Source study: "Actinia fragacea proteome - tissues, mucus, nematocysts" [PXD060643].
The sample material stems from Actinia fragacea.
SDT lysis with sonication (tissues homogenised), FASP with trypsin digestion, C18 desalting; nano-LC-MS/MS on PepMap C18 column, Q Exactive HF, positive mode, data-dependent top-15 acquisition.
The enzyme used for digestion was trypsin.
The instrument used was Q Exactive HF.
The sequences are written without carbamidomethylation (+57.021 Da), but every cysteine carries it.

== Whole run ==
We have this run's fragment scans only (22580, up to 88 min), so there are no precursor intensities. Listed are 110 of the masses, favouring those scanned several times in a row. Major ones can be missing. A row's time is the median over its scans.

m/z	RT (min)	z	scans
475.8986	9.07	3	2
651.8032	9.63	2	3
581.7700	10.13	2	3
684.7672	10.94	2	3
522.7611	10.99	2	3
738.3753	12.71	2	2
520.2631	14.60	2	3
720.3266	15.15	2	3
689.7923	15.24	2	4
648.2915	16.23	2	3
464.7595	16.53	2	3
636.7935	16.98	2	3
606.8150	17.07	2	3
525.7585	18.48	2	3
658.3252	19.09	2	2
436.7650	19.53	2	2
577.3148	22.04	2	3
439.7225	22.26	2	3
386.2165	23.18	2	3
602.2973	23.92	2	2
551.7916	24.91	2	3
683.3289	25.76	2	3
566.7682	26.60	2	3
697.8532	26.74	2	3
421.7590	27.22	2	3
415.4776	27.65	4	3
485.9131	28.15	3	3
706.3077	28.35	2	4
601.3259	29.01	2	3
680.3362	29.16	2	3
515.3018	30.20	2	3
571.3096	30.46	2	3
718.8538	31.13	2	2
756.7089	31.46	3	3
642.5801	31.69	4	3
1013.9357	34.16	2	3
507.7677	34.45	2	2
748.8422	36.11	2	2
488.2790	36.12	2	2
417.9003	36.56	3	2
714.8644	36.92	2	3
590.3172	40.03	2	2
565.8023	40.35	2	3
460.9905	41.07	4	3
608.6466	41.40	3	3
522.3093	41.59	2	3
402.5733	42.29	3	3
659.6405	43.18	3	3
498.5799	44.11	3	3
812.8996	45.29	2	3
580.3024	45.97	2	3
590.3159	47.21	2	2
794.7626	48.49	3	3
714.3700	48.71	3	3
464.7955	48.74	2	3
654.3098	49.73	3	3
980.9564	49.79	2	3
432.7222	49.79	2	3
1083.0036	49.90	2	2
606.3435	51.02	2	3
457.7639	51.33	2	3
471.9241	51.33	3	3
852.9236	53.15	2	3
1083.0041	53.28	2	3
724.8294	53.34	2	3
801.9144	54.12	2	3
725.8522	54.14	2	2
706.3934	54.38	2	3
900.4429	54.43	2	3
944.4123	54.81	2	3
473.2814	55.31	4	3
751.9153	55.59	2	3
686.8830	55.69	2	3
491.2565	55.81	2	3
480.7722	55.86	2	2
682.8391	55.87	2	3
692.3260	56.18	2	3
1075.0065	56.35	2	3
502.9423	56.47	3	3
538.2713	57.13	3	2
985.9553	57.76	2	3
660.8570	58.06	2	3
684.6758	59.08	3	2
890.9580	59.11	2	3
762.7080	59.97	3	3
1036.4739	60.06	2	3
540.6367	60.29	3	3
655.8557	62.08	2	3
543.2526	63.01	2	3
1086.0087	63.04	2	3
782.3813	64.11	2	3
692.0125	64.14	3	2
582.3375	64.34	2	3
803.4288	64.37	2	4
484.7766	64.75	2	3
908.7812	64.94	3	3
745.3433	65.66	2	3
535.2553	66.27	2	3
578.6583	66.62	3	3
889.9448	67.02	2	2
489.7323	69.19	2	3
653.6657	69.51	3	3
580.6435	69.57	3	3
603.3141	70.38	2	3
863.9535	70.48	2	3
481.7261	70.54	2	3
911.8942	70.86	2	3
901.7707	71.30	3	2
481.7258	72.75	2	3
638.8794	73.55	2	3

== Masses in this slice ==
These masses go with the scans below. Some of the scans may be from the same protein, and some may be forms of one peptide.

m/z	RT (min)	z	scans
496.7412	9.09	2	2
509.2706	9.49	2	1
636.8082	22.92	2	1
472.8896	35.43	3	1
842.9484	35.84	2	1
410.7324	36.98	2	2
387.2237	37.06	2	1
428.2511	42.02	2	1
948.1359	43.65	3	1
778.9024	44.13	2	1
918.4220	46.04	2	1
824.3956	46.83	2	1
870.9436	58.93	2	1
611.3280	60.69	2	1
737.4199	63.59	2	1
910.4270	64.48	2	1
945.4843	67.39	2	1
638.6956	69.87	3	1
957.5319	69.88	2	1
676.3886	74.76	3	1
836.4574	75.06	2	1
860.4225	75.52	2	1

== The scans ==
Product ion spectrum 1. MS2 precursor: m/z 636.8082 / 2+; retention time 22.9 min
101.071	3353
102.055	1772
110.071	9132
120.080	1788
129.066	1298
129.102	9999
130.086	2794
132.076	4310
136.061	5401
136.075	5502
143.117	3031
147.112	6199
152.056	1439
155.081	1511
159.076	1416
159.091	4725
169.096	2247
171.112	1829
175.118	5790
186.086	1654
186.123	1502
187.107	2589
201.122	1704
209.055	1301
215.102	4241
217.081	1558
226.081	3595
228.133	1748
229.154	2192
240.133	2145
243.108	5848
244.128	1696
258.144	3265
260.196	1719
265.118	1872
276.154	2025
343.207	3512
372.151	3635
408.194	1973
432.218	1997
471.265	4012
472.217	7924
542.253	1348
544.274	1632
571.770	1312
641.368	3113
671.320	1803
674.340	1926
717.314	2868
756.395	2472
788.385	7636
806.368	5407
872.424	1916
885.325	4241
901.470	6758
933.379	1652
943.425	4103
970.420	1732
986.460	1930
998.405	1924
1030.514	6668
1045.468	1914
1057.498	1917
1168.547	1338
Top hit: NQEINELQER
Probability: 90%
Peak assignments:
101.071	3353 <Q immonium>
102.055	1772 <E immonium>
110.071	9132 <none>
120.080	1788 <none>
129.066	1298 <none>
129.102	9999 <none>
130.086	2794 <none>
132.076	4310 <none>
136.061	5401 <none>
136.075	5502 <none>
143.117	3031 <none>
147.112	6199 <none>
152.056	1439 <none>
155.081	1511 <none>
159.076	1416 <none>
159.091	4725 <none>
169.096	2247 <none>
171.112	1829 <none>
175.118	5790 <y1>
186.086	1654 <none>
186.123	1502 <none>
187.107	2589 <none>
201.122	1704 <none>
209.055	1301 <none>
215.102	4241 <none>
217.081	1558 <none>
226.081	3595 <b2-NH3>
228.133	1748 <none>
229.154	2192 <none>
240.133	2145 <none>
243.108	5848 <b2>
244.128	1696 <none>
258.144	3265 <none>
260.196	1719 <none>
265.118	1872 <none>
276.154	2025 <none>
343.207	3512 <none>
372.151	3635 <b3>
408.194	1973 <none>
432.218	1997 <y3>
471.265	4012 <none>
472.217	7924 <none>
542.253	1348 <none>
544.274	1632 <none>
571.770	1312 <none>
641.368	3113 <none>
671.320	1803 <none>
674.340	1926 <y5>
717.314	2868 <none>
756.395	2472 <none>
788.385	7636 <y6>
806.368	5407 <none>
872.424	1916 <none>
885.325	4241 <none>
901.470	6758 <y7>
933.379	1652 <none>
943.425	4103 <none>
970.420	1732 <none>
986.460	1930 <none>
998.405	1924 <none>
1030.514	6668 <y8>
1045.468	1914 <none>
1057.498	1917 <none>
1168.547	1338 <none>

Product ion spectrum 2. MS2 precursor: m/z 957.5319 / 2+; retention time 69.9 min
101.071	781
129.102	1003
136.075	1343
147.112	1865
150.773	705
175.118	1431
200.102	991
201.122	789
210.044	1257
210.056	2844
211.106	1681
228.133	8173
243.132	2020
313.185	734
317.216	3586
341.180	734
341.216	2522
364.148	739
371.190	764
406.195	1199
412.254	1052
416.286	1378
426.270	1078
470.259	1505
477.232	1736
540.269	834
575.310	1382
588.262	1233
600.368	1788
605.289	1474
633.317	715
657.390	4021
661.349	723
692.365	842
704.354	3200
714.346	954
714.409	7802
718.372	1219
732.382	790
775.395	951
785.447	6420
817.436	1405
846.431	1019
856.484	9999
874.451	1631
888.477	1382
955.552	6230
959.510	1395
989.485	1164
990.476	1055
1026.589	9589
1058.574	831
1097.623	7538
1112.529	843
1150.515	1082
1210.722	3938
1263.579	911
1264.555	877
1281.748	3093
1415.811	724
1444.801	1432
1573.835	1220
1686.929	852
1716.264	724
Top hit: VQIEYALAAVAAGGPSVGIK
Probability: 90%
Peak assignments:
101.071	781 <Q immonium>
129.102	1003 <y1-H2O>
136.075	1343 <Y immonium>
147.112	1865 <y1>
150.773	705 <none>
175.118	1431 <none>
200.102	991 <AAG internal>
201.122	789 <none>
210.044	1257 <none>
210.056	2844 <none>
211.106	1681 <b2-NH3>
228.133	8173 <b2>
243.132	2020 <IE internal>
313.185	734 <AAVA internal>
317.216	3586 <y3>
341.180	734 <GPSV internal>
341.216	2522 <b3>
364.148	739 <EYA internal>
371.190	764 <QIE internal>
406.195	1199 <IEY internal>
412.254	1052 <none>
416.286	1378 <y4>
426.270	1078 <none>
470.259	1505 <b4>
477.232	1736 <IEYA internal>
540.269	834 <none>
575.310	1382 <none>
588.262	1233 <none>
600.368	1788 <y6>
605.289	1474 <none>
633.317	715 <b5>
657.390	4021 <y7>
661.349	723 <none>
692.365	842 <none>
704.354	3200 <b6>
714.346	954 <none>
714.409	7802 <y8>
718.372	1219 <none>
732.382	790 <none>
775.395	951 <none>
785.447	6420 <y9>
817.436	1405 <b7>
846.431	1019 <none>
856.484	9999 <y10>
874.451	1631 <none>
888.477	1382 <b8>
955.552	6230 <y11>
959.510	1395 <b9>
989.485	1164 <none>
990.476	1055 <none>
1026.589	9589 <y12>
1058.574	831 <b10>
1097.623	7538 <y13>
1112.529	843 <none>
1150.515	1082 <none>
1210.722	3938 <none>
1263.579	911 <none>
1264.555	877 <none>
1281.748	3093 <y15>
1415.811	724 <none>
1444.801	1432 <y16>
1573.835	1220 <y17>
1686.929	852 <y18>
1716.264	724 <none>

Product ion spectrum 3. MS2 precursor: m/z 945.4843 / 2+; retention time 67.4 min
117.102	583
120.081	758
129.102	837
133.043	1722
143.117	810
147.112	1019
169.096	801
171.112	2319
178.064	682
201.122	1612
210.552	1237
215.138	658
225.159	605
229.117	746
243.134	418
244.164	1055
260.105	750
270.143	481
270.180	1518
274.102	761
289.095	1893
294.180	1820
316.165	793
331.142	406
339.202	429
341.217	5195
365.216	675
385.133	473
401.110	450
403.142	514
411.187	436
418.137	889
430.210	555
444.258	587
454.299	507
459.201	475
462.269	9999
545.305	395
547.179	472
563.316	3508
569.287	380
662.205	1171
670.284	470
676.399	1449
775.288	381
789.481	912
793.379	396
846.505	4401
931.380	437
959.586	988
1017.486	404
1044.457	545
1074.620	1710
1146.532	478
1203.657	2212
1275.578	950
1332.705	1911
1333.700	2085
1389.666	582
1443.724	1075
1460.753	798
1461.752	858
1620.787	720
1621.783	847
Top hit: GLVCQEEDIGLLTPAFK
Probability: 99%
Peak assignments:
117.102	583 <none>
120.081	758 <F immonium>
129.102	837 <y1-H2O>
133.043	1722 <C(cam) immonium>
143.117	810 <a2>
147.112	1019 <y1>
169.096	801 <PA internal>
171.112	2319 <b2>
178.064	682 <none>
201.122	1612 <DI-CO internal>
210.552	1237 <none>
215.138	658 <LT internal>
225.159	605 <none>
229.117	746 <DI internal>
243.134	418 <none>
244.164	1055 <none>
260.105	750 <VC internal>
270.143	481 <TPA internal>
270.180	1518 <b3>
274.102	761 <none>
289.095	1893 <CQ internal>
294.180	1820 <y2>
316.165	793 <PAF internal>
331.142	406 <none>
339.202	429 <none>
341.217	5195 <none>
365.216	675 <y3>
385.133	473 <none>
401.110	450 <none>
403.142	514 <none>
411.187	436 <none>
418.137	889 <CQE internal>
430.210	555 <b4>
444.258	587 <y4-H2O>
454.299	507 <none>
459.201	475 <none>
462.269	9999 <y4>
545.305	395 <y5-H2O>
547.179	472 <CQEE internal>
563.316	3508 <y5>
569.287	380 <none>
662.205	1171 <none>
670.284	470 <b6-NH3>
676.399	1449 <y6>
775.288	381 <none>
789.481	912 <y7>
793.379	396 <none>
846.505	4401 <y8>
931.380	437 <b8>
959.586	988 <y9>
1017.486	404 <none>
1044.457	545 <b9>
1074.620	1710 <y10>
1146.532	478 <none>
1203.657	2212 <y11>
1275.578	950 <none>
1332.705	1911 <y12>
1333.700	2085 <y12 M+1>
1389.666	582 <none>
1443.724	1075 <y13-NH3>
1460.753	798 <y13>
1461.752	858 <y13 M+1>
1620.787	720 <y14>
1621.783	847 <y14 M+1>

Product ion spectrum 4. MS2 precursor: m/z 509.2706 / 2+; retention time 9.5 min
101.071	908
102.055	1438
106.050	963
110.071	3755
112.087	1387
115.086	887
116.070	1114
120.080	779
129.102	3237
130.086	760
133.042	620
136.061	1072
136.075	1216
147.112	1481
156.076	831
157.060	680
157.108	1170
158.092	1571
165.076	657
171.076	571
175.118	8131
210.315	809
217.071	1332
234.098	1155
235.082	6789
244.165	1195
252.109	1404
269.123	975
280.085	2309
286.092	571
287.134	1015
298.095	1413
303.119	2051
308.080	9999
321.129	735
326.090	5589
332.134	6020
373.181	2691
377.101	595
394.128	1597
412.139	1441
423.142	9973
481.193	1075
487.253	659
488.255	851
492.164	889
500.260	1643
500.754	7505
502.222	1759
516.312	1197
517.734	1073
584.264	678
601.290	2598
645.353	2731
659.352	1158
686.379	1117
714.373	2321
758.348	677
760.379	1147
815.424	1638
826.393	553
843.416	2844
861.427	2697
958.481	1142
Top hit: RTDEVIER
Probability: 99%
Peak assignments:
101.071	908 <none>
102.055	1438 <E immonium>
106.050	963 <none>
110.071	3755 <none>
112.087	1387 <R-NH3 immonium>
115.086	887 <none>
116.070	1114 <none>
120.080	779 <none>
129.102	3237 <none>
130.086	760 <none>
133.042	620 <none>
136.061	1072 <none>
136.075	1216 <none>
147.112	1481 <none>
156.076	831 <none>
157.060	680 <none>
157.108	1170 <y1-H2O>
158.092	1571 <y1-NH3>
165.076	657 <none>
171.076	571 <none>
175.118	8131 <y1>
210.315	809 <none>
217.071	1332 <none>
234.098	1155 <none>
235.082	6789 <none>
244.165	1195 <none>
252.109	1404 <none>
269.123	975 <none>
280.085	2309 <none>
286.092	571 <none>
287.134	1015 <y2-NH3>
298.095	1413 <none>
303.119	2051 <none>
308.080	9999 <none>
321.129	735 <none>
326.090	5589 <none>
332.134	6020 <none>
373.181	2691 <b3>
377.101	595 <none>
394.128	1597 <none>
412.139	1441 <none>
423.142	9973 <none>
481.193	1075 <none>
487.253	659 <none>
488.255	851 <none>
492.164	889 <none>
500.260	1643 <precursor-H2O++>
500.754	7505 <precursor-NH3++>
502.222	1759 <b4>
516.312	1197 <y4>
517.734	1073 <none>
584.264	678 <b5-NH3>
601.290	2598 <b5>
645.353	2731 <y5>
659.352	1158 <none>
686.379	1117 <a6>
714.373	2321 <b6>
758.348	677 <none>
760.379	1147 <y6>
815.424	1638 <a7>
826.393	553 <b7-NH3>
843.416	2844 <b7>
861.427	2697 <y7>
958.481	1142 <none>

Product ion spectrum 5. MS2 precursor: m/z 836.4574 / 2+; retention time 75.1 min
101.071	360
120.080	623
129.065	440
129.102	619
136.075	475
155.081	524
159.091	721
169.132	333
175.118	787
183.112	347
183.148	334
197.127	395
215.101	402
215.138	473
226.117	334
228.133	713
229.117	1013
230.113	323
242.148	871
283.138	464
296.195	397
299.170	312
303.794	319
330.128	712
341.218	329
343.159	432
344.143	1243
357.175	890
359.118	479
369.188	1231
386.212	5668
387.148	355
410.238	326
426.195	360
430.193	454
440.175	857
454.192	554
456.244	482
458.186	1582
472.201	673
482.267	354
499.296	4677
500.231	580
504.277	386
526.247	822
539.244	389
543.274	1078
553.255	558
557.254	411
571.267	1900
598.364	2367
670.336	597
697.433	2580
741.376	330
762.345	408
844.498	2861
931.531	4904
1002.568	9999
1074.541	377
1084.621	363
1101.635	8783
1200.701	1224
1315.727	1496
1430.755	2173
Top hit: GAIDDVVASFVVLPNR
Probability: 99%
Peak assignments:
101.071	360 <a2>
120.080	623 <F immonium>
129.065	440 <b2>
129.102	619 <none>
136.075	475 <none>
155.081	524 <none>
159.091	721 <none>
169.132	333 <none>
175.118	787 <y1>
183.112	347 <none>
183.148	334 <none>
197.127	395 <none>
215.101	402 <DV internal>
215.138	473 <none>
226.117	334 <none>
228.133	713 <none>
229.117	1013 <ID internal>
230.113	323 <none>
242.148	871 <b3>
283.138	464 <none>
296.195	397 <none>
299.170	312 <none>
303.794	319 <none>
330.128	712 <DDV internal>
341.218	329 <none>
343.159	432 <none>
344.143	1243 <IDD internal>
357.175	890 <b4>
359.118	479 <none>
369.188	1231 <y3-NH3>
386.212	5668 <y3>
387.148	355 <none>
410.238	326 <none>
426.195	360 <none>
430.193	454 <none>
440.175	857 <none>
454.192	554 <b5-H2O>
456.244	482 <none>
458.186	1582 <none>
472.201	673 <b5>
482.267	354 <y4-NH3>
499.296	4677 <y4>
500.231	580 <none>
504.277	386 <none>
526.247	822 <none>
539.244	389 <none>
543.274	1078 <a6>
553.255	558 <b6-H2O>
557.254	411 <none>
571.267	1900 <b6>
598.364	2367 <y5>
670.336	597 <b7>
697.433	2580 <y6>
741.376	330 <b8>
762.345	408 <none>
844.498	2861 <y7>
931.531	4904 <y8>
1002.568	9999 <y9>
1074.541	377 <b11>
1084.621	363 <none>
1101.635	8783 <y10>
1200.701	1224 <y11>
1315.727	1496 <y12>
1430.755	2173 <y13>

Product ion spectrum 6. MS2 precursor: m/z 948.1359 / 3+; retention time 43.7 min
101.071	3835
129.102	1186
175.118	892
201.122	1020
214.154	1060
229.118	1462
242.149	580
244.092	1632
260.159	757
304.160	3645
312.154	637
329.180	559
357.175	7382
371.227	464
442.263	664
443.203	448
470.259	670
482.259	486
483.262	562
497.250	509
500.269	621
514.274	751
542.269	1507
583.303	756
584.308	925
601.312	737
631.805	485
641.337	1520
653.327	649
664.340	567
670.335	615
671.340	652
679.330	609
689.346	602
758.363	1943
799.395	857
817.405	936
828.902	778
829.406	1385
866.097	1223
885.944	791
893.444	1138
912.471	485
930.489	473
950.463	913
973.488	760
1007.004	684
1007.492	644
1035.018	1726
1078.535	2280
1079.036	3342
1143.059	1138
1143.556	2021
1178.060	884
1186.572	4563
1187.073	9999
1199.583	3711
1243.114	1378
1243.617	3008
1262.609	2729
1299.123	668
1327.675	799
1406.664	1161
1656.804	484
Top hit: none found

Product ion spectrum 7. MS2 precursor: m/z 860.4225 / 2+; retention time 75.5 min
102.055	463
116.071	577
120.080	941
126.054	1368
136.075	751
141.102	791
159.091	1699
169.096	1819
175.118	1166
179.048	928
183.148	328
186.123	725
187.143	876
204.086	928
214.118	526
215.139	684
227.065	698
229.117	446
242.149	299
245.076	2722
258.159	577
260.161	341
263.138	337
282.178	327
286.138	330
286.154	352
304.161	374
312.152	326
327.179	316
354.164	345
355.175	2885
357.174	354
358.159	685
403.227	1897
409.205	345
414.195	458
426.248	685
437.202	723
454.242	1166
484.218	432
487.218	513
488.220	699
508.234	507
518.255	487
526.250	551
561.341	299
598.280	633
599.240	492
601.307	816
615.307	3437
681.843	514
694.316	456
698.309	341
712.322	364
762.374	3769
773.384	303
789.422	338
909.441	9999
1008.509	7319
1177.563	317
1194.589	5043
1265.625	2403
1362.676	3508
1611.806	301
Top hit: EDLPAWVFFPDVER
Probability: 99%
Peak assignments:
102.055	463 <a1>
116.071	577 <none>
120.080	941 <F immonium>
126.054	1368 <none>
136.075	751 <none>
141.102	791 <PA-CO internal>
159.091	1699 <W immonium>
169.096	1819 <PA internal>
175.118	1166 <y1>
179.048	928 <none>
183.148	328 <none>
186.123	725 <none>
187.143	876 <none>
204.086	928 <none>
214.118	526 <none>
215.139	684 <none>
227.065	698 <b2-H2O>
229.117	446 <DL internal>
242.149	299 <none>
245.076	2722 <b2>
258.159	577 <WV-CO internal>
260.161	341 <none>
263.138	337 <none>
282.178	327 <LPA internal>
286.138	330 <none>
286.154	352 <WV internal>
304.161	374 <y2>
312.152	326 <PDV internal>
327.179	316 <none>
354.164	345 <none>
355.175	2885 <PAW internal>
357.174	354 <none>
358.159	685 <b3>
403.227	1897 <y3>
409.205	345 <none>
414.195	458 <none>
426.248	685 <none>
437.202	723 <b4-H2O>
454.242	1166 <PAWV internal>
484.218	432 <none>
487.218	513 <none>
488.220	699 <none>
508.234	507 <b5-H2O>
518.255	487 <y4>
526.250	551 <b5>
561.341	299 <none>
598.280	633 <y5-NH3>
599.240	492 <none>
601.307	816 <PAWVF internal>
615.307	3437 <y5>
681.843	514 <y11++>
694.316	456 <b6-H2O>
698.309	341 <none>
712.322	364 <b6>
762.374	3769 <y6>
773.384	303 <none>
789.422	338 <none>
909.441	9999 <y7>
1008.509	7319 <y8>
1177.563	317 <y9-NH3>
1194.589	5043 <y9>
1265.625	2403 <y10>
1362.676	3508 <y11>
1611.806	301 <none>

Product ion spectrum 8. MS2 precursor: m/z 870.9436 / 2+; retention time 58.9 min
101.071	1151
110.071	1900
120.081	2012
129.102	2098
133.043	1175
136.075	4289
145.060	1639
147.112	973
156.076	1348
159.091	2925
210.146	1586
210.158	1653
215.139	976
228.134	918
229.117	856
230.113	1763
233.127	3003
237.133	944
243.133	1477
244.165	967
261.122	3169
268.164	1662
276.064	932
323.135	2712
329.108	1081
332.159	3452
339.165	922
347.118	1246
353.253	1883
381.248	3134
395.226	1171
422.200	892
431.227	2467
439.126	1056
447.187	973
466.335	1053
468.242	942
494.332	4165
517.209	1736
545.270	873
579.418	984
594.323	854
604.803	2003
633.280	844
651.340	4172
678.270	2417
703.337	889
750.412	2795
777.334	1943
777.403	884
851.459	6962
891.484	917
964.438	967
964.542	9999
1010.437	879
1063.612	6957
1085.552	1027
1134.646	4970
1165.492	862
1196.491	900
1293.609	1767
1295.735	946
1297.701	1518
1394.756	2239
Top hit: GSSDPYAVITVGAQTFK
Probability: 99%
Peak assignments:
101.071	1151 <Q immonium>
110.071	1900 <none>
120.081	2012 <F immonium>
129.102	2098 <y1-H2O>
133.043	1175 <none>
136.075	4289 <Y immonium>
145.060	1639 <b2>
147.112	973 <y1>
156.076	1348 <none>
159.091	2925 <none>
210.146	1586 <none>
210.158	1653 <none>
215.139	976 <IT internal>
228.134	918 <VGA internal>
229.117	856 <none>
230.113	1763 <QT internal>
233.127	3003 <PY-CO internal>
237.133	944 <none>
243.133	1477 <none>
244.165	967 <none>
261.122	3169 <PY internal>
268.164	1662 <none>
276.064	932 <none>
323.135	2712 <none>
329.108	1081 <b4-H2O>
332.159	3452 <PYA internal>
339.165	922 <none>
347.118	1246 <b4>
353.253	1883 <none>
381.248	3134 <none>
395.226	1171 <y3>
422.200	892 <none>
431.227	2467 <PYAV internal>
439.126	1056 <none>
447.187	973 <DPYA internal>
466.335	1053 <none>
468.242	942 <none>
494.332	4165 <none>
517.209	1736 <none>
545.270	873 <none>
579.418	984 <none>
594.323	854 <y5>
604.803	2003 <none>
633.280	844 <none>
651.340	4172 <y6>
678.270	2417 <b7>
703.337	889 <none>
750.412	2795 <y7>
777.334	1943 <b8>
777.403	884 <none>
851.459	6962 <y8>
891.484	917 <none>
964.438	967 <none>
964.542	9999 <y9>
1010.437	879 <none>
1063.612	6957 <y10>
1085.552	1027 <none>
1134.646	4970 <y11>
1165.492	862 <none>
1196.491	900 <none>
1293.609	1767 <none>
1295.735	946 <none>
1297.701	1518 <y12>
1394.756	2239 <y13>

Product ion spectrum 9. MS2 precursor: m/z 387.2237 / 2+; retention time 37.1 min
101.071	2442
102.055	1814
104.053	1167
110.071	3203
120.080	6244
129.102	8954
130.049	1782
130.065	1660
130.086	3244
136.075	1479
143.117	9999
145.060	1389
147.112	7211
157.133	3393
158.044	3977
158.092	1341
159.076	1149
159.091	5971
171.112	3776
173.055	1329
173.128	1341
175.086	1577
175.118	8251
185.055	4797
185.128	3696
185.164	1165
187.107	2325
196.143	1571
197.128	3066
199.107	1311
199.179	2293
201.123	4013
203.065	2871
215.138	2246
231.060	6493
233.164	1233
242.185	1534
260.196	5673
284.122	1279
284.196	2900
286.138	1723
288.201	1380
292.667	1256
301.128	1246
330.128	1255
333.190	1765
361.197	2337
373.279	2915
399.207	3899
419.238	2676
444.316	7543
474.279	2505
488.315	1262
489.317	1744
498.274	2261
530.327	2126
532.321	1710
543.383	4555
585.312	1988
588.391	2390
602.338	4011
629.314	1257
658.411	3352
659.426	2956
Top hit: DDAVIIK
Probability: 65%
Lower-ranked matches: SDTPILK - 10%
Another sequence also explains some of the peaks.
Peak assignments, taking the likeliest candidate:
101.071	2442 <none>
102.055	1814 <none>
104.053	1167 <none>
110.071	3203 <none>
120.080	6244 <none>
129.102	8954 <y1-H2O>
130.049	1782 <none>
130.065	1660 <none>
130.086	3244 <y1-NH3>
136.075	1479 <none>
143.117	9999 <none>
145.060	1389 <none>
147.112	7211 <y1>
157.133	3393 <none>
158.044	3977 <none>
158.092	1341 <none>
159.076	1149 <none>
159.091	5971 <none>
171.112	3776 <none>
173.055	1329 <none>
173.128	1341 <none>
175.086	1577 <none>
175.118	8251 <none>
185.055	4797 <none>
185.128	3696 <none>
185.164	1165 <none>
187.107	2325 <none>
196.143	1571 <none>
197.128	3066 <none>
199.107	1311 <none>
199.179	2293 <none>
201.123	4013 <none>
203.065	2871 <a2>
215.138	2246 <none>
231.060	6493 <b2>
233.164	1233 <none>
242.185	1534 <y2-H2O>
260.196	5673 <y2>
284.122	1279 <none>
284.196	2900 <none>
286.138	1723 <none>
288.201	1380 <none>
292.667	1256 <none>
301.128	1246 <none>
330.128	1255 <none>
333.190	1765 <none>
361.197	2337 <none>
373.279	2915 <y3>
399.207	3899 <none>
419.238	2676 <none>
444.316	7543 <none>
474.279	2505 <none>
488.315	1262 <none>
489.317	1744 <none>
498.274	2261 <none>
530.327	2126 <none>
532.321	1710 <none>
543.383	4555 <y5>
585.312	1988 <none>
588.391	2390 <none>
602.338	4011 <none>
629.314	1257 <none>
658.411	3352 <y6>
659.426	2956 <none>

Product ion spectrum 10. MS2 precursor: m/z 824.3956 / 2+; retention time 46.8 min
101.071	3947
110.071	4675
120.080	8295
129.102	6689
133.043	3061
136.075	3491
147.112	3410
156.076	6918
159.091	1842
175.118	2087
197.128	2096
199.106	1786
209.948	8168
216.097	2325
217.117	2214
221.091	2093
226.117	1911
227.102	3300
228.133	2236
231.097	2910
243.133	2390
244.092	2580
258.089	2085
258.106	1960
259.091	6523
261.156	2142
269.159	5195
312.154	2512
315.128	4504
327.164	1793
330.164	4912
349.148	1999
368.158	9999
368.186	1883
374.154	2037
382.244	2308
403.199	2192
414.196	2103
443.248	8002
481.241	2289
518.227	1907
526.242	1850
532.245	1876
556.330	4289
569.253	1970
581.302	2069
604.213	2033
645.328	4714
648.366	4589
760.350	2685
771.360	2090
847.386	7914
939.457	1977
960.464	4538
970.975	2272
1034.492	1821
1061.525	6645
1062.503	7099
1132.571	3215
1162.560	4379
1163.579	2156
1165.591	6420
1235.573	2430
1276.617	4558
Top hit: EEINTTLSDLENNR
Probability: 99%
Peak assignments:
101.071	3947 <none>
110.071	4675 <none>
120.080	8295 <none>
129.102	6689 <none>
133.043	3061 <none>
136.075	3491 <none>
147.112	3410 <none>
156.076	6918 <none>
159.091	1842 <none>
175.118	2087 <y1>
197.128	2096 <none>
199.106	1786 <none>
209.948	8168 <none>
216.097	2325 <none>
217.117	2214 <none>
221.091	2093 <none>
226.117	1911 <none>
227.102	3300 <none>
228.133	2236 <none>
231.097	2910 <a2>
243.133	2390 <none>
244.092	2580 <none>
258.089	2085 <none>
258.106	1960 <none>
259.091	6523 <b2>
261.156	2142 <none>
269.159	5195 <none>
312.154	2512 <none>
315.128	4504 <none>
327.164	1793 <none>
330.164	4912 <none>
349.148	1999 <none>
368.158	9999 <none>
368.186	1883 <none>
374.154	2037 <none>
382.244	2308 <none>
403.199	2192 <y3>
414.196	2103 <none>
443.248	8002 <none>
481.241	2289 <none>
518.227	1907 <none>
526.242	1850 <none>
532.245	1876 <y4>
556.330	4289 <none>
569.253	1970 <b5-H2O>
581.302	2069 <none>
604.213	2033 <none>
645.328	4714 <y5>
648.366	4589 <none>
760.350	2685 <y6>
771.360	2090 <none>
847.386	7914 <y7>
939.457	1977 <none>
960.464	4538 <y8>
970.975	2272 <none>
1034.492	1821 <none>
1061.525	6645 <y9>
1062.503	7099 <none>
1132.571	3215 <none>
1162.560	4379 <y10>
1163.579	2156 <none>
1165.591	6420 <none>
1235.573	2430 <none>
1276.617	4558 <y11>

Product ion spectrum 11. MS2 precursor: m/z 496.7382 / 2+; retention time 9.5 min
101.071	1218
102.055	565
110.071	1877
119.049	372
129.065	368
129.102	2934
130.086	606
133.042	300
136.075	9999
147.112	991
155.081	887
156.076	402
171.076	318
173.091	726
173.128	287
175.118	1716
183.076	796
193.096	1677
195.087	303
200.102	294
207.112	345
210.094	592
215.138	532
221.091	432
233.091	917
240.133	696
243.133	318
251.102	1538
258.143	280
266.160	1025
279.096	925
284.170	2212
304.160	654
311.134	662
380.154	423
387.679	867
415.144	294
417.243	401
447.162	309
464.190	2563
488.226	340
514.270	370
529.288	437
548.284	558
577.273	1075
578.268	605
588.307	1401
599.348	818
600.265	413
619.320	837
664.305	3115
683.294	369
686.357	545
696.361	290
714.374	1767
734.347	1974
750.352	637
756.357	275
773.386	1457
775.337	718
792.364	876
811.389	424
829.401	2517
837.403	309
Top hit: YDDTTIHK
Probability: 99%
Peak assignments:
101.071	1218 <none>
102.055	565 <none>
110.071	1877 <H immonium>
119.049	372 <none>
129.065	368 <none>
129.102	2934 <y1-H2O>
130.086	606 <y1-NH3>
133.042	300 <none>
136.075	9999 <Y immonium>
147.112	991 <y1>
155.081	887 <none>
156.076	402 <none>
171.076	318 <none>
173.091	726 <none>
173.128	287 <none>
175.118	1716 <none>
183.076	796 <none>
193.096	1677 <none>
195.087	303 <none>
200.102	294 <none>
207.112	345 <none>
210.094	592 <none>
215.138	532 <none>
221.091	432 <none>
233.091	917 <none>
240.133	696 <none>
243.133	318 <none>
251.102	1538 <a2>
258.143	280 <none>
266.160	1025 <y2-H2O>
279.096	925 <b2>
284.170	2212 <y2>
304.160	654 <none>
311.134	662 <none>
380.154	423 <none>
387.679	867 <none>
415.144	294 <none>
417.243	401 <none>
447.162	309 <none>
464.190	2563 <none>
488.226	340 <precursor-NH3++>
514.270	370 <none>
529.288	437 <none>
548.284	558 <none>
577.273	1075 <none>
578.268	605 <none>
588.307	1401 <none>
599.348	818 <y5>
600.265	413 <none>
619.320	837 <none>
664.305	3115 <none>
683.294	369 <none>
686.357	545 <none>
696.361	290 <y6-H2O>
714.374	1767 <y6>
734.347	1974 <none>
750.352	637 <none>
756.357	275 <none>
773.386	1457 <none>
775.337	718 <none>
792.364	876 <none>
811.389	424 <y7-H2O>
829.401	2517 <y7>
837.403	309 <none>

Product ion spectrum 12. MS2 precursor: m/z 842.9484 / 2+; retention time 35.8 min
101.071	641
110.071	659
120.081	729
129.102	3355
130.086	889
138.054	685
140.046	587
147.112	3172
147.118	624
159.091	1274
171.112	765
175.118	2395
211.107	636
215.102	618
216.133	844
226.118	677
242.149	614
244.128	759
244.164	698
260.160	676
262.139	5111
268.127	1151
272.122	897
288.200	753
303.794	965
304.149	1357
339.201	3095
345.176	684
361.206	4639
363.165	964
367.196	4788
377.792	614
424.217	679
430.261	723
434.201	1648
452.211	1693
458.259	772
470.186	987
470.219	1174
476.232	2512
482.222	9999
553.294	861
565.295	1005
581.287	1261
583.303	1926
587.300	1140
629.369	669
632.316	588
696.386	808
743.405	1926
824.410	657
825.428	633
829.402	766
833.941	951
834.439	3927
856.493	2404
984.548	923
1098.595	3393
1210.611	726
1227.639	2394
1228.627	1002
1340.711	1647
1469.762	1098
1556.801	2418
Top hit: KSELENQLNNNLIR
Probability: 99%
Peak assignments:
101.071	641 <Q immonium>
110.071	659 <none>
120.081	729 <none>
129.102	3355 <none>
130.086	889 <none>
138.054	685 <none>
140.046	587 <none>
147.112	3172 <none>
147.118	624 <none>
159.091	1274 <none>
171.112	765 <none>
175.118	2395 <y1>
211.107	636 <none>
215.102	618 <none>
216.133	844 <b2>
226.118	677 <none>
242.149	614 <none>
244.128	759 <none>
244.164	698 <none>
260.160	676 <none>
262.139	5111 <none>
268.127	1151 <none>
272.122	897 <none>
288.200	753 <y2>
303.794	965 <none>
304.149	1357 <none>
339.201	3095 <none>
345.176	684 <b3>
361.206	4639 <none>
363.165	964 <none>
367.196	4788 <none>
377.792	614 <none>
424.217	679 <none>
430.261	723 <a4>
434.201	1648 <none>
452.211	1693 <none>
458.259	772 <b4>
470.186	987 <none>
470.219	1174 <none>
476.232	2512 <none>
482.222	9999 <none>
553.294	861 <none>
565.295	1005 <none>
581.287	1261 <none>
583.303	1926 <none>
587.300	1140 <b5>
629.369	669 <y5>
632.316	588 <none>
696.386	808 <none>
743.405	1926 <y6>
824.410	657 <none>
825.428	633 <none>
829.402	766 <b7>
833.941	951 <precursor-H2O++>
834.439	3927 <precursor-NH3++>
856.493	2404 <y7>
984.548	923 <y8>
1098.595	3393 <y9>
1210.611	726 <y10-NH3>
1227.639	2394 <y10>
1228.627	1002 <none>
1340.711	1647 <y11>
1469.762	1098 <y12>
1556.801	2418 <y13>

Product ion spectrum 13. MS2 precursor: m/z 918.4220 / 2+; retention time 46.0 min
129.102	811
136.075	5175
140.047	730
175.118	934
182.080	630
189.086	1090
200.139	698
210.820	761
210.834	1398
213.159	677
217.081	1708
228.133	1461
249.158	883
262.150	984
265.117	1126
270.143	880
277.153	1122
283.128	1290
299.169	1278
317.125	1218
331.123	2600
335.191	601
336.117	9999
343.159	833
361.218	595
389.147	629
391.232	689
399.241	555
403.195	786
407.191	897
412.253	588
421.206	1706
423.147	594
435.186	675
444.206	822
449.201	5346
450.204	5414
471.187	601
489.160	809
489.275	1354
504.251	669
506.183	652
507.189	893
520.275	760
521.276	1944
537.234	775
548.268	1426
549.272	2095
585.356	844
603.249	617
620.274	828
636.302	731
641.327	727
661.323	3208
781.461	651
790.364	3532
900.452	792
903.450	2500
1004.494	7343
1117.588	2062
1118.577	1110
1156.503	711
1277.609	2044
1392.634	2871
Top hit: SENLDCITLEGDQVSR
Probability: 99%
Peak assignments:
129.102	811 <none>
136.075	5175 <none>
140.047	730 <none>
175.118	934 <y1>
182.080	630 <none>
189.086	1090 <a2>
200.139	698 <none>
210.820	761 <none>
210.834	1398 <none>
213.159	677 <none>
217.081	1708 <b2>
228.133	1461 <none>
249.158	883 <none>
262.150	984 <y2>
265.117	1126 <none>
270.143	880 <none>
277.153	1122 <none>
283.128	1290 <none>
299.169	1278 <none>
317.125	1218 <none>
331.123	2600 <b3>
335.191	601 <none>
336.117	9999 <none>
343.159	833 <NLD internal>
361.218	595 <y3>
389.147	629 <LDC internal>
391.232	689 <none>
399.241	555 <none>
403.195	786 <none>
407.191	897 <none>
412.253	588 <none>
421.206	1706 <none>
423.147	594 <none>
435.186	675 <none>
444.206	822 <b4>
449.201	5346 <none>
450.204	5414 <none>
471.187	601 <none>
489.160	809 <none>
489.275	1354 <y4>
504.251	669 <none>
506.183	652 <none>
507.189	893 <none>
520.275	760 <none>
521.276	1944 <none>
537.234	775 <none>
548.268	1426 <none>
549.272	2095 <none>
585.356	844 <none>
603.249	617 <none>
620.274	828 <none>
636.302	731 <none>
641.327	727 <none>
661.323	3208 <y6>
781.461	651 <none>
790.364	3532 <y7>
900.452	792 <none>
903.450	2500 <y8>
1004.494	7343 <y9>
1117.588	2062 <y10>
1118.577	1110 <none>
1156.503	711 <none>
1277.609	2044 <y11>
1392.634	2871 <y12>

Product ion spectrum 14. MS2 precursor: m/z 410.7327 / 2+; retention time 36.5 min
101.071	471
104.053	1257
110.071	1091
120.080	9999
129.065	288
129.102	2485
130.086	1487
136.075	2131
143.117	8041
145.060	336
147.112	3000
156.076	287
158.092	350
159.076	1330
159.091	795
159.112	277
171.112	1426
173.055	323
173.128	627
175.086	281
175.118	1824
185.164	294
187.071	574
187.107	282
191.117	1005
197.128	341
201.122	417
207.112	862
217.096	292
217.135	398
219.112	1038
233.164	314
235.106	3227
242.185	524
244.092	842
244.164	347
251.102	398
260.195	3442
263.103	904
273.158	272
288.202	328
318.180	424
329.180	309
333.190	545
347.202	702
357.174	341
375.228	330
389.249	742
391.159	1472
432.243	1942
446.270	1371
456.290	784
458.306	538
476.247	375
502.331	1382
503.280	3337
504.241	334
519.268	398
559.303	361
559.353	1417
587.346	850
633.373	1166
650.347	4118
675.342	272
Top hit: GLFAGDLK
Probability: 95%
Peak assignments:
101.071	471 <AG-CO internal>
104.053	1257 <none>
110.071	1091 <none>
120.080	9999 <F immonium>
129.065	288 <AG internal>
129.102	2485 <y1-H2O>
130.086	1487 <y1-NH3>
136.075	2131 <none>
143.117	8041 <a2>
145.060	336 <GD-CO internal>
147.112	3000 <y1>
156.076	287 <none>
158.092	350 <none>
159.076	1330 <none>
159.091	795 <none>
159.112	277 <none>
171.112	1426 <b2>
173.055	323 <GD internal>
173.128	627 <none>
175.086	281 <none>
175.118	1824 <none>
185.164	294 <none>
187.071	574 <none>
187.107	282 <none>
191.117	1005 <FA-CO internal>
197.128	341 <none>
201.122	417 <none>
207.112	862 <none>
217.096	292 <none>
217.135	398 <none>
219.112	1038 <FA internal>
233.164	314 <none>
235.106	3227 <none>
242.185	524 <y2-H2O>
244.092	842 <AGD internal>
244.164	347 <none>
251.102	398 <none>
260.195	3442 <y2>
263.103	904 <none>
273.158	272 <none>
288.202	328 <none>
318.180	424 <b3>
329.180	309 <none>
333.190	545 <none>
347.202	702 <none>
357.174	341 <AGDL internal>
375.228	330 <none>
389.249	742 <none>
391.159	1472 <FAGD internal>
432.243	1942 <y4>
446.270	1371 <none>
456.290	784 <none>
458.306	538 <none>
476.247	375 <none>
502.331	1382 <none>
503.280	3337 <y5>
504.241	334 <none>
519.268	398 <none>
559.303	361 <none>
559.353	1417 <none>
587.346	850 <none>
633.373	1166 <none>
650.347	4118 <y6>
675.342	272 <none>

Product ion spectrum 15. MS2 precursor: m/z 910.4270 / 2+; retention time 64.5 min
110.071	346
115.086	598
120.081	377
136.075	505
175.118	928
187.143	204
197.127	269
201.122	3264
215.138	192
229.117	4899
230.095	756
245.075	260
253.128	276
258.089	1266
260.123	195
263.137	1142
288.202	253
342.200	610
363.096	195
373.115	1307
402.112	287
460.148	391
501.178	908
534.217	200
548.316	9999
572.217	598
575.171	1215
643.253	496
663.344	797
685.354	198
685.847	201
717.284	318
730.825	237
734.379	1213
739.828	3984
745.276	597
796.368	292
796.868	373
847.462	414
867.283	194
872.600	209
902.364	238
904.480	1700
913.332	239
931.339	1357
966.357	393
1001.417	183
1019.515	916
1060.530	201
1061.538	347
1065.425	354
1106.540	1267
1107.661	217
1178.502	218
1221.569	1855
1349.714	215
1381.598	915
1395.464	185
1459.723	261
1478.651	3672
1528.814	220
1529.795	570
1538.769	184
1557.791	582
Top hit: DLLPCDSDGLADPYIR
Probability: 99%
Peak assignments:
110.071	346 <none>
115.086	598 <none>
120.081	377 <none>
136.075	505 <Y immonium>
175.118	928 <y1>
187.143	204 <none>
197.127	269 <none>
201.122	3264 <a2>
215.138	192 <none>
229.117	4899 <b2>
230.095	756 <PC-CO internal>
245.075	260 <none>
253.128	276 <none>
258.089	1266 <PC internal>
260.123	195 <none>
263.137	1142 <none>
288.202	253 <y2>
342.200	610 <b3>
363.096	195 <CDS internal>
373.115	1307 <PCD internal>
402.112	287 <none>
460.148	391 <PCDS internal>
501.178	908 <none>
534.217	200 <none>
548.316	9999 <y4>
572.217	598 <none>
575.171	1215 <PCDSD internal>
643.253	496 <none>
663.344	797 <y5>
685.354	198 <none>
685.847	201 <none>
717.284	318 <none>
730.825	237 <y13-H2O++>
734.379	1213 <y6>
739.828	3984 <y13++>
745.276	597 <none>
796.368	292 <y14++>
796.868	373 <y14++ M+1>
847.462	414 <y7>
867.283	194 <none>
872.600	209 <none>
902.364	238 <none>
904.480	1700 <y8>
913.332	239 <none>
931.339	1357 <none>
966.357	393 <none>
1001.417	183 <none>
1019.515	916 <y9>
1060.530	201 <none>
1061.538	347 <none>
1065.425	354 <none>
1106.540	1267 <y10>
1107.661	217 <none>
1178.502	218 <none>
1221.569	1855 <y11>
1349.714	215 <none>
1381.598	915 <y12>
1395.464	185 <none>
1459.723	261 <none>
1478.651	3672 <y13>
1528.814	220 <none>
1529.795	570 <none>
1538.769	184 <none>
1557.791	582 <none>

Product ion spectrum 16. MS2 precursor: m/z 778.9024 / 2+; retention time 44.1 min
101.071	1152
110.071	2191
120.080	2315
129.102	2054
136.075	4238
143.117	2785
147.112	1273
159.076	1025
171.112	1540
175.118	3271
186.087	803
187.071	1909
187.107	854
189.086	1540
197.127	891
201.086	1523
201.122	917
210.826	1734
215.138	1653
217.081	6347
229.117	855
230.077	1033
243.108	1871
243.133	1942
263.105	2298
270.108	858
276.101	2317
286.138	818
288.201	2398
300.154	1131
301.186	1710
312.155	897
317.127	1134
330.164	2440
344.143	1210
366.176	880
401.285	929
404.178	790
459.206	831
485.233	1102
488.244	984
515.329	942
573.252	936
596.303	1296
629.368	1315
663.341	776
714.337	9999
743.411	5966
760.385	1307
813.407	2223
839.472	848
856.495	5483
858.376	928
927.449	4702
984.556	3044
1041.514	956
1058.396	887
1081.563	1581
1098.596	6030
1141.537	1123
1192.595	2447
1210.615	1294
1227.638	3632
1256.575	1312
Relative to scan 12, the neutral mass is about 128.09 Da lighter. Recurring here: that scan's y1, y2, y5, y6, y7, y8, y9 and y10. Shifted by that mass: scan 12's b3 to 217.08 (b2 here), b4 to 330.16 (b3 here), b5 to 459.21 (b4 here).
Top hit: SELENQLNNNLIR
Probability: 99%
Peak assignments:
101.071	1152 <Q immonium>
110.071	2191 <none>
120.080	2315 <none>
129.102	2054 <none>
136.075	4238 <none>
143.117	2785 <none>
147.112	1273 <none>
159.076	1025 <none>
171.112	1540 <none>
175.118	3271 <y1>
186.087	803 <none>
187.071	1909 <none>
187.107	854 <none>
189.086	1540 <a2>
197.127	891 <none>
201.086	1523 <none>
201.122	917 <none>
210.826	1734 <none>
215.138	1653 <none>
217.081	6347 <b2>
229.117	855 <none>
230.077	1033 <none>
243.108	1871 <none>
243.133	1942 <none>
263.105	2298 <none>
270.108	858 <none>
276.101	2317 <none>
286.138	818 <none>
288.201	2398 <y2>
300.154	1131 <none>
301.186	1710 <none>
312.155	897 <b3-H2O>
317.127	1134 <none>
330.164	2440 <b3>
344.143	1210 <none>
366.176	880 <none>
401.285	929 <y3>
404.178	790 <none>
459.206	831 <b4>
485.233	1102 <LENQ internal>
488.244	984 <none>
515.329	942 <y4>
573.252	936 <b5>
596.303	1296 <none>
629.368	1315 <y5>
663.341	776 <none>
714.337	9999 <none>
743.411	5966 <y6>
760.385	1307 <none>
813.407	2223 <none>
839.472	848 <y7-NH3>
856.495	5483 <y7>
858.376	928 <none>
927.449	4702 <none>
984.556	3044 <y8>
1041.514	956 <none>
1058.396	887 <none>
1081.563	1581 <y9-NH3>
1098.596	6030 <y9>
1141.537	1123 <none>
1192.595	2447 <none>
1210.615	1294 <y10-NH3>
1227.638	3632 <y10>
1256.575	1312 <none>

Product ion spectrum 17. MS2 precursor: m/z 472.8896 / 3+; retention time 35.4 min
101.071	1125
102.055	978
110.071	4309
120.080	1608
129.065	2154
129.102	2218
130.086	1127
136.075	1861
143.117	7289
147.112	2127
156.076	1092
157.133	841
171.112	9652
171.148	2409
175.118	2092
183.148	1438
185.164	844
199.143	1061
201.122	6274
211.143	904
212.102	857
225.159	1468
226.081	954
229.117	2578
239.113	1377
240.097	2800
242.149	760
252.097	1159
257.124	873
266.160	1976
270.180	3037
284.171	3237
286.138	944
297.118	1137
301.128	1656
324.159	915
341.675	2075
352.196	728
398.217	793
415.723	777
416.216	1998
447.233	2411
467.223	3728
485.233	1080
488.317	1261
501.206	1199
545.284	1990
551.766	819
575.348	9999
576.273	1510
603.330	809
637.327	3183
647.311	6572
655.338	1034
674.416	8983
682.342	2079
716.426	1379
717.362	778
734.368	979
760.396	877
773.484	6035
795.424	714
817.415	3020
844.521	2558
Top hit: ENACFLHCLPR
Probability: 90%
Peak assignments:
101.071	1125 <none>
102.055	978 <a1>
110.071	4309 <H immonium>
120.080	1608 <F immonium>
129.065	2154 <none>
129.102	2218 <none>
130.086	1127 <none>
136.075	1861 <none>
143.117	7289 <none>
147.112	2127 <none>
156.076	1092 <none>
157.133	841 <none>
171.112	9652 <none>
171.148	2409 <none>
175.118	2092 <y1>
183.148	1438 <none>
185.164	844 <none>
199.143	1061 <none>
201.122	6274 <none>
211.143	904 <none>
212.102	857 <none>
225.159	1468 <none>
226.081	954 <b2-H2O>
229.117	2578 <none>
239.113	1377 <none>
240.097	2800 <none>
242.149	760 <none>
252.097	1159 <none>
257.124	873 <none>
266.160	1976 <none>
270.180	3037 <none>
284.171	3237 <none>
286.138	944 <none>
297.118	1137 <b3-H2O>
301.128	1656 <none>
324.159	915 <none>
341.675	2075 <y5++>
352.196	728 <none>
398.217	793 <y6++>
415.723	777 <none>
416.216	1998 <none>
447.233	2411 <none>
467.223	3728 <none>
485.233	1080 <none>
488.317	1261 <none>
501.206	1199 <none>
545.284	1990 <y4>
551.766	819 <y8++>
575.348	9999 <none>
576.273	1510 <none>
603.330	809 <none>
637.327	3183 <none>
647.311	6572 <none>
655.338	1034 <none>
674.416	8983 <none>
682.342	2079 <y5>
716.426	1379 <none>
717.362	778 <none>
734.368	979 <none>
760.396	877 <none>
773.484	6035 <none>
795.424	714 <y6>
817.415	3020 <none>
844.521	2558 <none>

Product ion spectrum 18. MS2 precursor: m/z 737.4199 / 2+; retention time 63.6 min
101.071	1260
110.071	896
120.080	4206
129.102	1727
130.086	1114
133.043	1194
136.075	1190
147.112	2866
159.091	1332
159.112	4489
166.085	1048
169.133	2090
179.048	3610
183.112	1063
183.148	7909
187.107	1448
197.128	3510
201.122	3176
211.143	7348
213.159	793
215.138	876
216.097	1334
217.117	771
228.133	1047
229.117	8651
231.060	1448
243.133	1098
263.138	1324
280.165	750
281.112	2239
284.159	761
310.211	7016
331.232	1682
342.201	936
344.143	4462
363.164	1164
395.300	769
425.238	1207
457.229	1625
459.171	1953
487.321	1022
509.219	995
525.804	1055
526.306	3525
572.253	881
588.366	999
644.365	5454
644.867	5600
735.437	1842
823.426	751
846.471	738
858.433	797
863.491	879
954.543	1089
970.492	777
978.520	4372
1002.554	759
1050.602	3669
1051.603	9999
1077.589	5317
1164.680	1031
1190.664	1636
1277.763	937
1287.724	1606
Top hit: SVPLVDQFTGVAIK
Probability: 99%
Peak assignments:
101.071	1260 <Q immonium>
110.071	896 <none>
120.080	4206 <F immonium>
129.102	1727 <y1-H2O>
130.086	1114 <y1-NH3>
133.043	1194 <none>
136.075	1190 <none>
147.112	2866 <y1>
159.091	1332 <none>
159.112	4489 <a2>
166.085	1048 <none>
169.133	2090 <none>
179.048	3610 <none>
183.112	1063 <none>
183.148	7909 <none>
187.107	1448 <b2>
197.128	3510 <none>
201.122	3176 <none>
211.143	7348 <none>
213.159	793 <none>
215.138	876 <none>
216.097	1334 <none>
217.117	771 <none>
228.133	1047 <GVA internal>
229.117	8651 <none>
231.060	1448 <none>
243.133	1098 <none>
263.138	1324 <none>
280.165	750 <none>
281.112	2239 <none>
284.159	761 <b3>
310.211	7016 <VPL internal>
331.232	1682 <y3>
342.201	936 <none>
344.143	4462 <none>
363.164	1164 <none>
395.300	769 <none>
425.238	1207 <PLVD internal>
457.229	1625 <none>
459.171	1953 <none>
487.321	1022 <y5>
509.219	995 <none>
525.804	1055 <none>
526.306	3525 <none>
572.253	881 <none>
588.366	999 <y6>
644.365	5454 <y12++>
644.867	5600 <y12++ M+1>
735.437	1842 <y7>
823.426	751 <none>
846.471	738 <y8-NH3>
858.433	797 <none>
863.491	879 <y8>
954.543	1089 <none>
970.492	777 <b9-NH3>
978.520	4372 <y9>
1002.554	759 <none>
1050.602	3669 <none>
1051.603	9999 <none>
1077.589	5317 <y10>
1164.680	1031 <none>
1190.664	1636 <y11>
1277.763	937 <none>
1287.724	1606 <y12>

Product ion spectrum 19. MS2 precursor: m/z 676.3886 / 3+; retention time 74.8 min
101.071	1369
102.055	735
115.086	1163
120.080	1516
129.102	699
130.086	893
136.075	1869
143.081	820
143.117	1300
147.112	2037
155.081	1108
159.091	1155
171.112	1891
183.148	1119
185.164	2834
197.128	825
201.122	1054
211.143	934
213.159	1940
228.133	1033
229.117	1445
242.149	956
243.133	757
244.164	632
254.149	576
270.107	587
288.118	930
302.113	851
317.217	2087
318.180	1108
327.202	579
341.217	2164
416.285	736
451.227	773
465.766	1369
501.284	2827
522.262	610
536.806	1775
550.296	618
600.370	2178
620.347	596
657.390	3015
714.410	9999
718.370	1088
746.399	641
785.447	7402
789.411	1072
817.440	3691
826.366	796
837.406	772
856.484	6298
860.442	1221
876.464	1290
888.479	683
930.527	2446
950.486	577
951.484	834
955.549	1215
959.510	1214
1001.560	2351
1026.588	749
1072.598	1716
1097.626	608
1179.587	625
Relative to scan 2, this peptide measures about 113.09 Da heavier. The peaks in common include that scan's y6, y7, y8, y9, y10, y11, y12 and y13. Moved by the same mass: that scan's b5 to 746.40 (b6 here), b6 to 817.44 (b7 here), b7 to 930.53 (b8 here), b8 to 1001.56 (b9 here), b9 to 1072.60 (b10 here).
Top hit: LVQIEYALAAVAAGGPSVGIK
Probability: 99%
Peak assignments:
101.071	1369 <Q immonium>
102.055	735 <E immonium>
115.086	1163 <AA-CO internal>
120.080	1516 <none>
129.102	699 <y1-H2O>
130.086	893 <y1-NH3>
136.075	1869 <Y immonium>
143.081	820 <AA internal>
143.117	1300 <AV-CO internal>
147.112	2037 <y1>
155.081	1108 <GP internal>
159.091	1155 <none>
171.112	1891 <AV internal>
183.148	1119 <none>
185.164	2834 <a2>
197.128	825 <none>
201.122	1054 <none>
211.143	934 <none>
213.159	1940 <b2>
228.133	1033 <VQ internal>
229.117	1445 <none>
242.149	956 <QI internal>
243.133	757 <IE internal>
244.164	632 <none>
254.149	576 <none>
270.107	587 <none>
288.118	930 <none>
302.113	851 <none>
317.217	2087 <y3>
318.180	1108 <none>
327.202	579 <ALAA internal>
341.217	2164 <b3>
416.285	736 <y4>
451.227	773 <none>
465.766	1369 <none>
501.284	2827 <none>
522.262	610 <none>
536.806	1775 <none>
550.296	618 <none>
600.370	2178 <y6>
620.347	596 <none>
657.390	3015 <y7>
714.410	9999 <y8>
718.370	1088 <none>
746.399	641 <b6>
785.447	7402 <y9>
789.411	1072 <none>
817.440	3691 <b7>
826.366	796 <none>
837.406	772 <none>
856.484	6298 <y10>
860.442	1221 <none>
876.464	1290 <none>
888.479	683 <none>
930.527	2446 <b8>
950.486	577 <none>
951.484	834 <none>
955.549	1215 <y11>
959.510	1214 <none>
1001.560	2351 <b9>
1026.588	749 <y12>
1072.598	1716 <b10>
1097.626	608 <y13>
1179.587	625 <none>

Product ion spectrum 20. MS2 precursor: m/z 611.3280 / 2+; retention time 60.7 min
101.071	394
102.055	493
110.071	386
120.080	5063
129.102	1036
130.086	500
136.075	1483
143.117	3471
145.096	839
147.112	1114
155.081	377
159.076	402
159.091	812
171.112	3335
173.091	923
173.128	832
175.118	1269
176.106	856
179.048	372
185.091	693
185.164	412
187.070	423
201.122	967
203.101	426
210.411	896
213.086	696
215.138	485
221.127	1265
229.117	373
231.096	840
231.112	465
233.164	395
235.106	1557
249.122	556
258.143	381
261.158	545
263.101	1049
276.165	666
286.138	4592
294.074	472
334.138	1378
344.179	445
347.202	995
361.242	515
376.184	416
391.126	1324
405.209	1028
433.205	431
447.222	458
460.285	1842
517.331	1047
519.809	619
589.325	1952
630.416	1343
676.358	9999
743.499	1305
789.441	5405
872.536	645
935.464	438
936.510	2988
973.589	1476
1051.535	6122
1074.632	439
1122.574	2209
Top hit: VADFLSELATR
Probability: 99%
Peak assignments:
101.071	394 <none>
102.055	493 <E immonium>
110.071	386 <none>
120.080	5063 <F immonium>
129.102	1036 <none>
130.086	500 <none>
136.075	1483 <none>
143.117	3471 <a2>
145.096	839 <AT-CO internal>
147.112	1114 <none>
155.081	377 <AT-H2O internal>
159.076	402 <AD-CO internal>
159.091	812 <none>
171.112	3335 <b2>
173.091	923 <AT internal>
173.128	832 <LS-CO internal>
175.118	1269 <y1>
176.106	856 <none>
179.048	372 <none>
185.091	693 <none>
185.164	412 <none>
187.070	423 <AD internal>
201.122	967 <LS internal>
203.101	426 <none>
210.411	896 <none>
213.086	696 <none>
215.138	485 <none>
221.127	1265 <none>
229.117	373 <none>
231.096	840 <none>
231.112	465 <none>
233.164	395 <FL-CO internal>
235.106	1557 <DF-CO internal>
249.122	556 <none>
258.143	381 <a3>
261.158	545 <FL internal>
263.101	1049 <DF internal>
276.165	666 <y2>
286.138	4592 <b3>
294.074	472 <none>
334.138	1378 <ADF internal>
344.179	445 <none>
347.202	995 <y3>
361.242	515 <none>
376.184	416 <DFL internal>
391.126	1324 <none>
405.209	1028 <a4>
433.205	431 <b4>
447.222	458 <ADFL internal>
460.285	1842 <y4>
517.331	1047 <none>
519.809	619 <none>
589.325	1952 <y5>
630.416	1343 <none>
676.358	9999 <y6>
743.499	1305 <none>
789.441	5405 <y7>
872.536	645 <none>
935.464	438 <none>
936.510	2988 <y8>
973.589	1476 <none>
1051.535	6122 <y9>
1074.632	439 <none>
1122.574	2209 <y10>

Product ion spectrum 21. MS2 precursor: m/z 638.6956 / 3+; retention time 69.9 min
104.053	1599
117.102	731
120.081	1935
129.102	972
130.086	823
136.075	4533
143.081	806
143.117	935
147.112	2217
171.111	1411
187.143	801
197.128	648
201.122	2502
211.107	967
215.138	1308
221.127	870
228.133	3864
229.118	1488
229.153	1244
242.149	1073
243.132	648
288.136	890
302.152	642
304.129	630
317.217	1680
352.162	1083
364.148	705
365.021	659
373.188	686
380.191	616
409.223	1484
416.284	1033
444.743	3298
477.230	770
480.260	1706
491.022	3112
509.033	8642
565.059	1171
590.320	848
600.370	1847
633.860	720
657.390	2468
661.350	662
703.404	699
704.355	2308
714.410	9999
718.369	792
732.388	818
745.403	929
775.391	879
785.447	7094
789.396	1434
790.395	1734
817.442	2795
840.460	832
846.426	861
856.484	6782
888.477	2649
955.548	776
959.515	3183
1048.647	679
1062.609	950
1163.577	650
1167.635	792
The same neutral mass as scan 2, in a different charge state and at about the same time. Recurring here: scan 2's y3, y4, y6, y7, y8, y9, y10 and y11.
Top hit: VQIEYALAAVAAGGPSVGIK
Probability: 99%
Peak assignments:
104.053	1599 <none>
117.102	731 <none>
120.081	1935 <none>
129.102	972 <y1-H2O>
130.086	823 <y1-NH3>
136.075	4533 <Y immonium>
143.081	806 <AA internal>
143.117	935 <AV-CO internal>
147.112	2217 <y1>
171.111	1411 <AV internal>
187.143	801 <none>
197.128	648 <none>
201.122	2502 <none>
211.107	967 <b2-NH3>
215.138	1308 <IE-CO internal>
221.127	870 <none>
228.133	3864 <b2>
229.118	1488 <none>
229.153	1244 <none>
242.149	1073 <QI internal>
243.132	648 <IE internal>
288.136	890 <none>
302.152	642 <none>
304.129	630 <none>
317.217	1680 <y3>
352.162	1083 <none>
364.148	705 <EYA internal>
365.021	659 <none>
373.188	686 <none>
380.191	616 <none>
409.223	1484 <none>
416.284	1033 <y4>
444.743	3298 <none>
477.230	770 <IEYA internal>
480.260	1706 <none>
491.022	3112 <none>
509.033	8642 <none>
565.059	1171 <none>
590.320	848 <none>
600.370	1847 <y6>
633.860	720 <none>
657.390	2468 <y7>
661.350	662 <none>
703.404	699 <none>
704.355	2308 <b6>
714.410	9999 <y8>
718.369	792 <none>
732.388	818 <none>
745.403	929 <none>
775.391	879 <none>
785.447	7094 <y9>
789.396	1434 <none>
790.395	1734 <none>
817.442	2795 <b7>
840.460	832 <none>
846.426	861 <none>
856.484	6782 <y10>
888.477	2649 <b8>
955.548	776 <y11>
959.515	3183 <b9>
1048.647	679 <none>
1062.609	950 <none>
1163.577	650 <none>
1167.635	792 <none>

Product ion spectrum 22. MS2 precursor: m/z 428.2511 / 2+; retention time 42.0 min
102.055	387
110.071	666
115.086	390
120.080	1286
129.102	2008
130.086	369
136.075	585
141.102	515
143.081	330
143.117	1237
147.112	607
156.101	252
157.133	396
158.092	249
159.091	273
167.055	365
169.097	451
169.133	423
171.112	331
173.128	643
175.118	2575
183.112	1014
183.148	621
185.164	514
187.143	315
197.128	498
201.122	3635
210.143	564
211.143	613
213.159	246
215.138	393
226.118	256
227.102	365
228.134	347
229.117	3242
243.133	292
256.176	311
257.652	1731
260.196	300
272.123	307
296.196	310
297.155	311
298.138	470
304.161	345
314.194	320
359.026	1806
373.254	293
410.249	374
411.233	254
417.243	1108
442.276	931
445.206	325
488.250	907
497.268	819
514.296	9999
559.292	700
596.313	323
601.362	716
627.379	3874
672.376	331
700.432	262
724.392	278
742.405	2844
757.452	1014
Top hit: LDLPLER
Probability: 99%
Peak assignments:
102.055	387 <E immonium>
110.071	666 <none>
115.086	390 <none>
120.080	1286 <none>
129.102	2008 <none>
130.086	369 <none>
136.075	585 <none>
141.102	515 <none>
143.081	330 <none>
143.117	1237 <none>
147.112	607 <none>
156.101	252 <none>
157.133	396 <none>
158.092	249 <y1-NH3>
159.091	273 <none>
167.055	365 <none>
169.097	451 <none>
169.133	423 <none>
171.112	331 <none>
173.128	643 <none>
175.118	2575 <y1>
183.112	1014 <none>
183.148	621 <LP-CO internal>
185.164	514 <none>
187.143	315 <none>
197.128	498 <none>
201.122	3635 <a2>
210.143	564 <none>
211.143	613 <LP internal>
213.159	246 <none>
215.138	393 <LE-CO internal>
226.118	256 <none>
227.102	365 <none>
228.134	347 <none>
229.117	3242 <b2>
243.133	292 <LE internal>
256.176	311 <none>
257.652	1731 <y4++>
260.196	300 <none>
272.123	307 <none>
296.196	310 <none>
297.155	311 <none>
298.138	470 <none>
304.161	345 <y2>
314.194	320 <y5++>
359.026	1806 <none>
373.254	293 <none>
410.249	374 <none>
411.233	254 <none>
417.243	1108 <y3>
442.276	931 <none>
445.206	325 <none>
488.250	907 <none>
497.268	819 <y4-NH3>
514.296	9999 <y4>
559.292	700 <none>
596.313	323 <none>
601.362	716 <none>
627.379	3874 <y5>
672.376	331 <none>
700.432	262 <none>
724.392	278 <y6-H2O>
742.405	2844 <y6>
757.452	1014 <none>

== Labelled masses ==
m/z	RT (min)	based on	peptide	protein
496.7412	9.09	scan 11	YDDTTIHK	Proteasome subunit alpha type (A0A6P8I685)
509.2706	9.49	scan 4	RTDEVIER	Thimet oligopeptidase-like (A0A6P8HZ08)
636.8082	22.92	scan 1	NQEINELQER	Structural maintenance of chromosomes protein (A0A6P8IKN2)
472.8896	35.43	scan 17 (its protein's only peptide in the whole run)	ENACFLHCLPR	ornithine carbamoyltransferase (A0A6P8ISF1) (rests on one peptide)
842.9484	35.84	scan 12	KSELENQLNNNLIR	Structural maintenance of chromosomes protein (A0A6P8IKN2)
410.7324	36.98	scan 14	GLFAGDLK	Biliverdin reductase A-like (A0A6P8HCP8)
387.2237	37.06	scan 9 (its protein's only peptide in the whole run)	DDAVIIK (uncertain)	Histone-lysine N-methyltransferase SETDB1-like (A0A6P8H3M1), if the peptide is right (rests on one peptide)
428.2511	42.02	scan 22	LDLPLER	Extended synaptotagmin-2-A-like isoform X1 (A0A6P8IIN0)
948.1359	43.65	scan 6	unlabelled	-
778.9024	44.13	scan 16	SELENQLNNNLIR	Structural maintenance of chromosomes protein (A0A6P8IKN2)
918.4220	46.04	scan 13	SENLDCITLEGDQVSR	Structural maintenance of chromosomes protein (A0A6P8IKN2)
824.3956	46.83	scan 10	EEINTTLSDLENNR	Enoyl-CoA delta isomerase 1, mitochondrial (A0A6P8HPA0)
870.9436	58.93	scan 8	GSSDPYAVITVGAQTFK	Extended synaptotagmin-2-A-like isoform X1 (A0A6P8IIN0)
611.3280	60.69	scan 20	VADFLSELATR	Thimet oligopeptidase-like (A0A6P8HZ08)
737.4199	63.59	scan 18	SVPLVDQFTGVAIK	Structural maintenance of chromosomes protein (A0A6P8IKN2)
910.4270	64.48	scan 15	DLLPCDSDGLADPYIR	Extended synaptotagmin-2-A-like isoform X1 (A0A6P8IIN0)
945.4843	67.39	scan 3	GLVCQEEDIGLLTPAFK	Biliverdin reductase A-like (A0A6P8HCP8)
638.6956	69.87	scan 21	VQIEYALAAVAAGGPSVGIK	Proteasome subunit alpha type (A0A6P8I685)
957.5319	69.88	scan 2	VQIEYALAAVAAGGPSVGIK	Proteasome subunit alpha type (A0A6P8I685)
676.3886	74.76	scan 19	LVQIEYALAAVAAGGPSVGIK	Proteasome subunit alpha type (A0A6P8I685)
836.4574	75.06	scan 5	GAIDDVVASFVVLPNR	Extended synaptotagmin-2-A-like isoform X1 (A0A6P8IIN0)
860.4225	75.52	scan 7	EDLPAWVFFPDVER	Extended synaptotagmin-2-A-like isoform X1 (A0A6P8IIN0)

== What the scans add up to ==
- Scans 1, 12, 13, 16 and 18: 5 peptides of Structural maintenance of chromosomes protein (LOC116301962, A0A6P8IKN2, Actinia tenebrosa). These scans cover residues 638-653, 793-802, 817-830 and 1073-1086 of its 1204 residues.
- Scans 2, 11, 19 and 21: 3 peptides of Proteasome subunit alpha type (LOC116299572, A0A6P8I685, Actinia tenebrosa). These scans cover residues 18-38 and 56-63 of its 234 residues.
- Scans 3 and 14: 2 peptides of Biliverdin reductase A-like (LOC116290024, A0A6P8HCP8, Actinia tenebrosa). These scans cover residues 113-129 and 266-273 of its 313 residues.
- Scans 4 and 20: 2 peptides of Thimet oligopeptidase-like (LOC116297513, A0A6P8HZ08, Actinia tenebrosa). These scans cover residues 23-30 and 277-287 of its 665 residues.
- Scans 5, 7, 8, 15 and 22: 5 peptides of Extended synaptotagmin-2-A-like isoform X1 (LOC116301742, A0A6P8IIN0, Actinia tenebrosa). These scans cover residues 117-130, 284-299, 342-358, 544-550 and 666-681 of its 772 residues.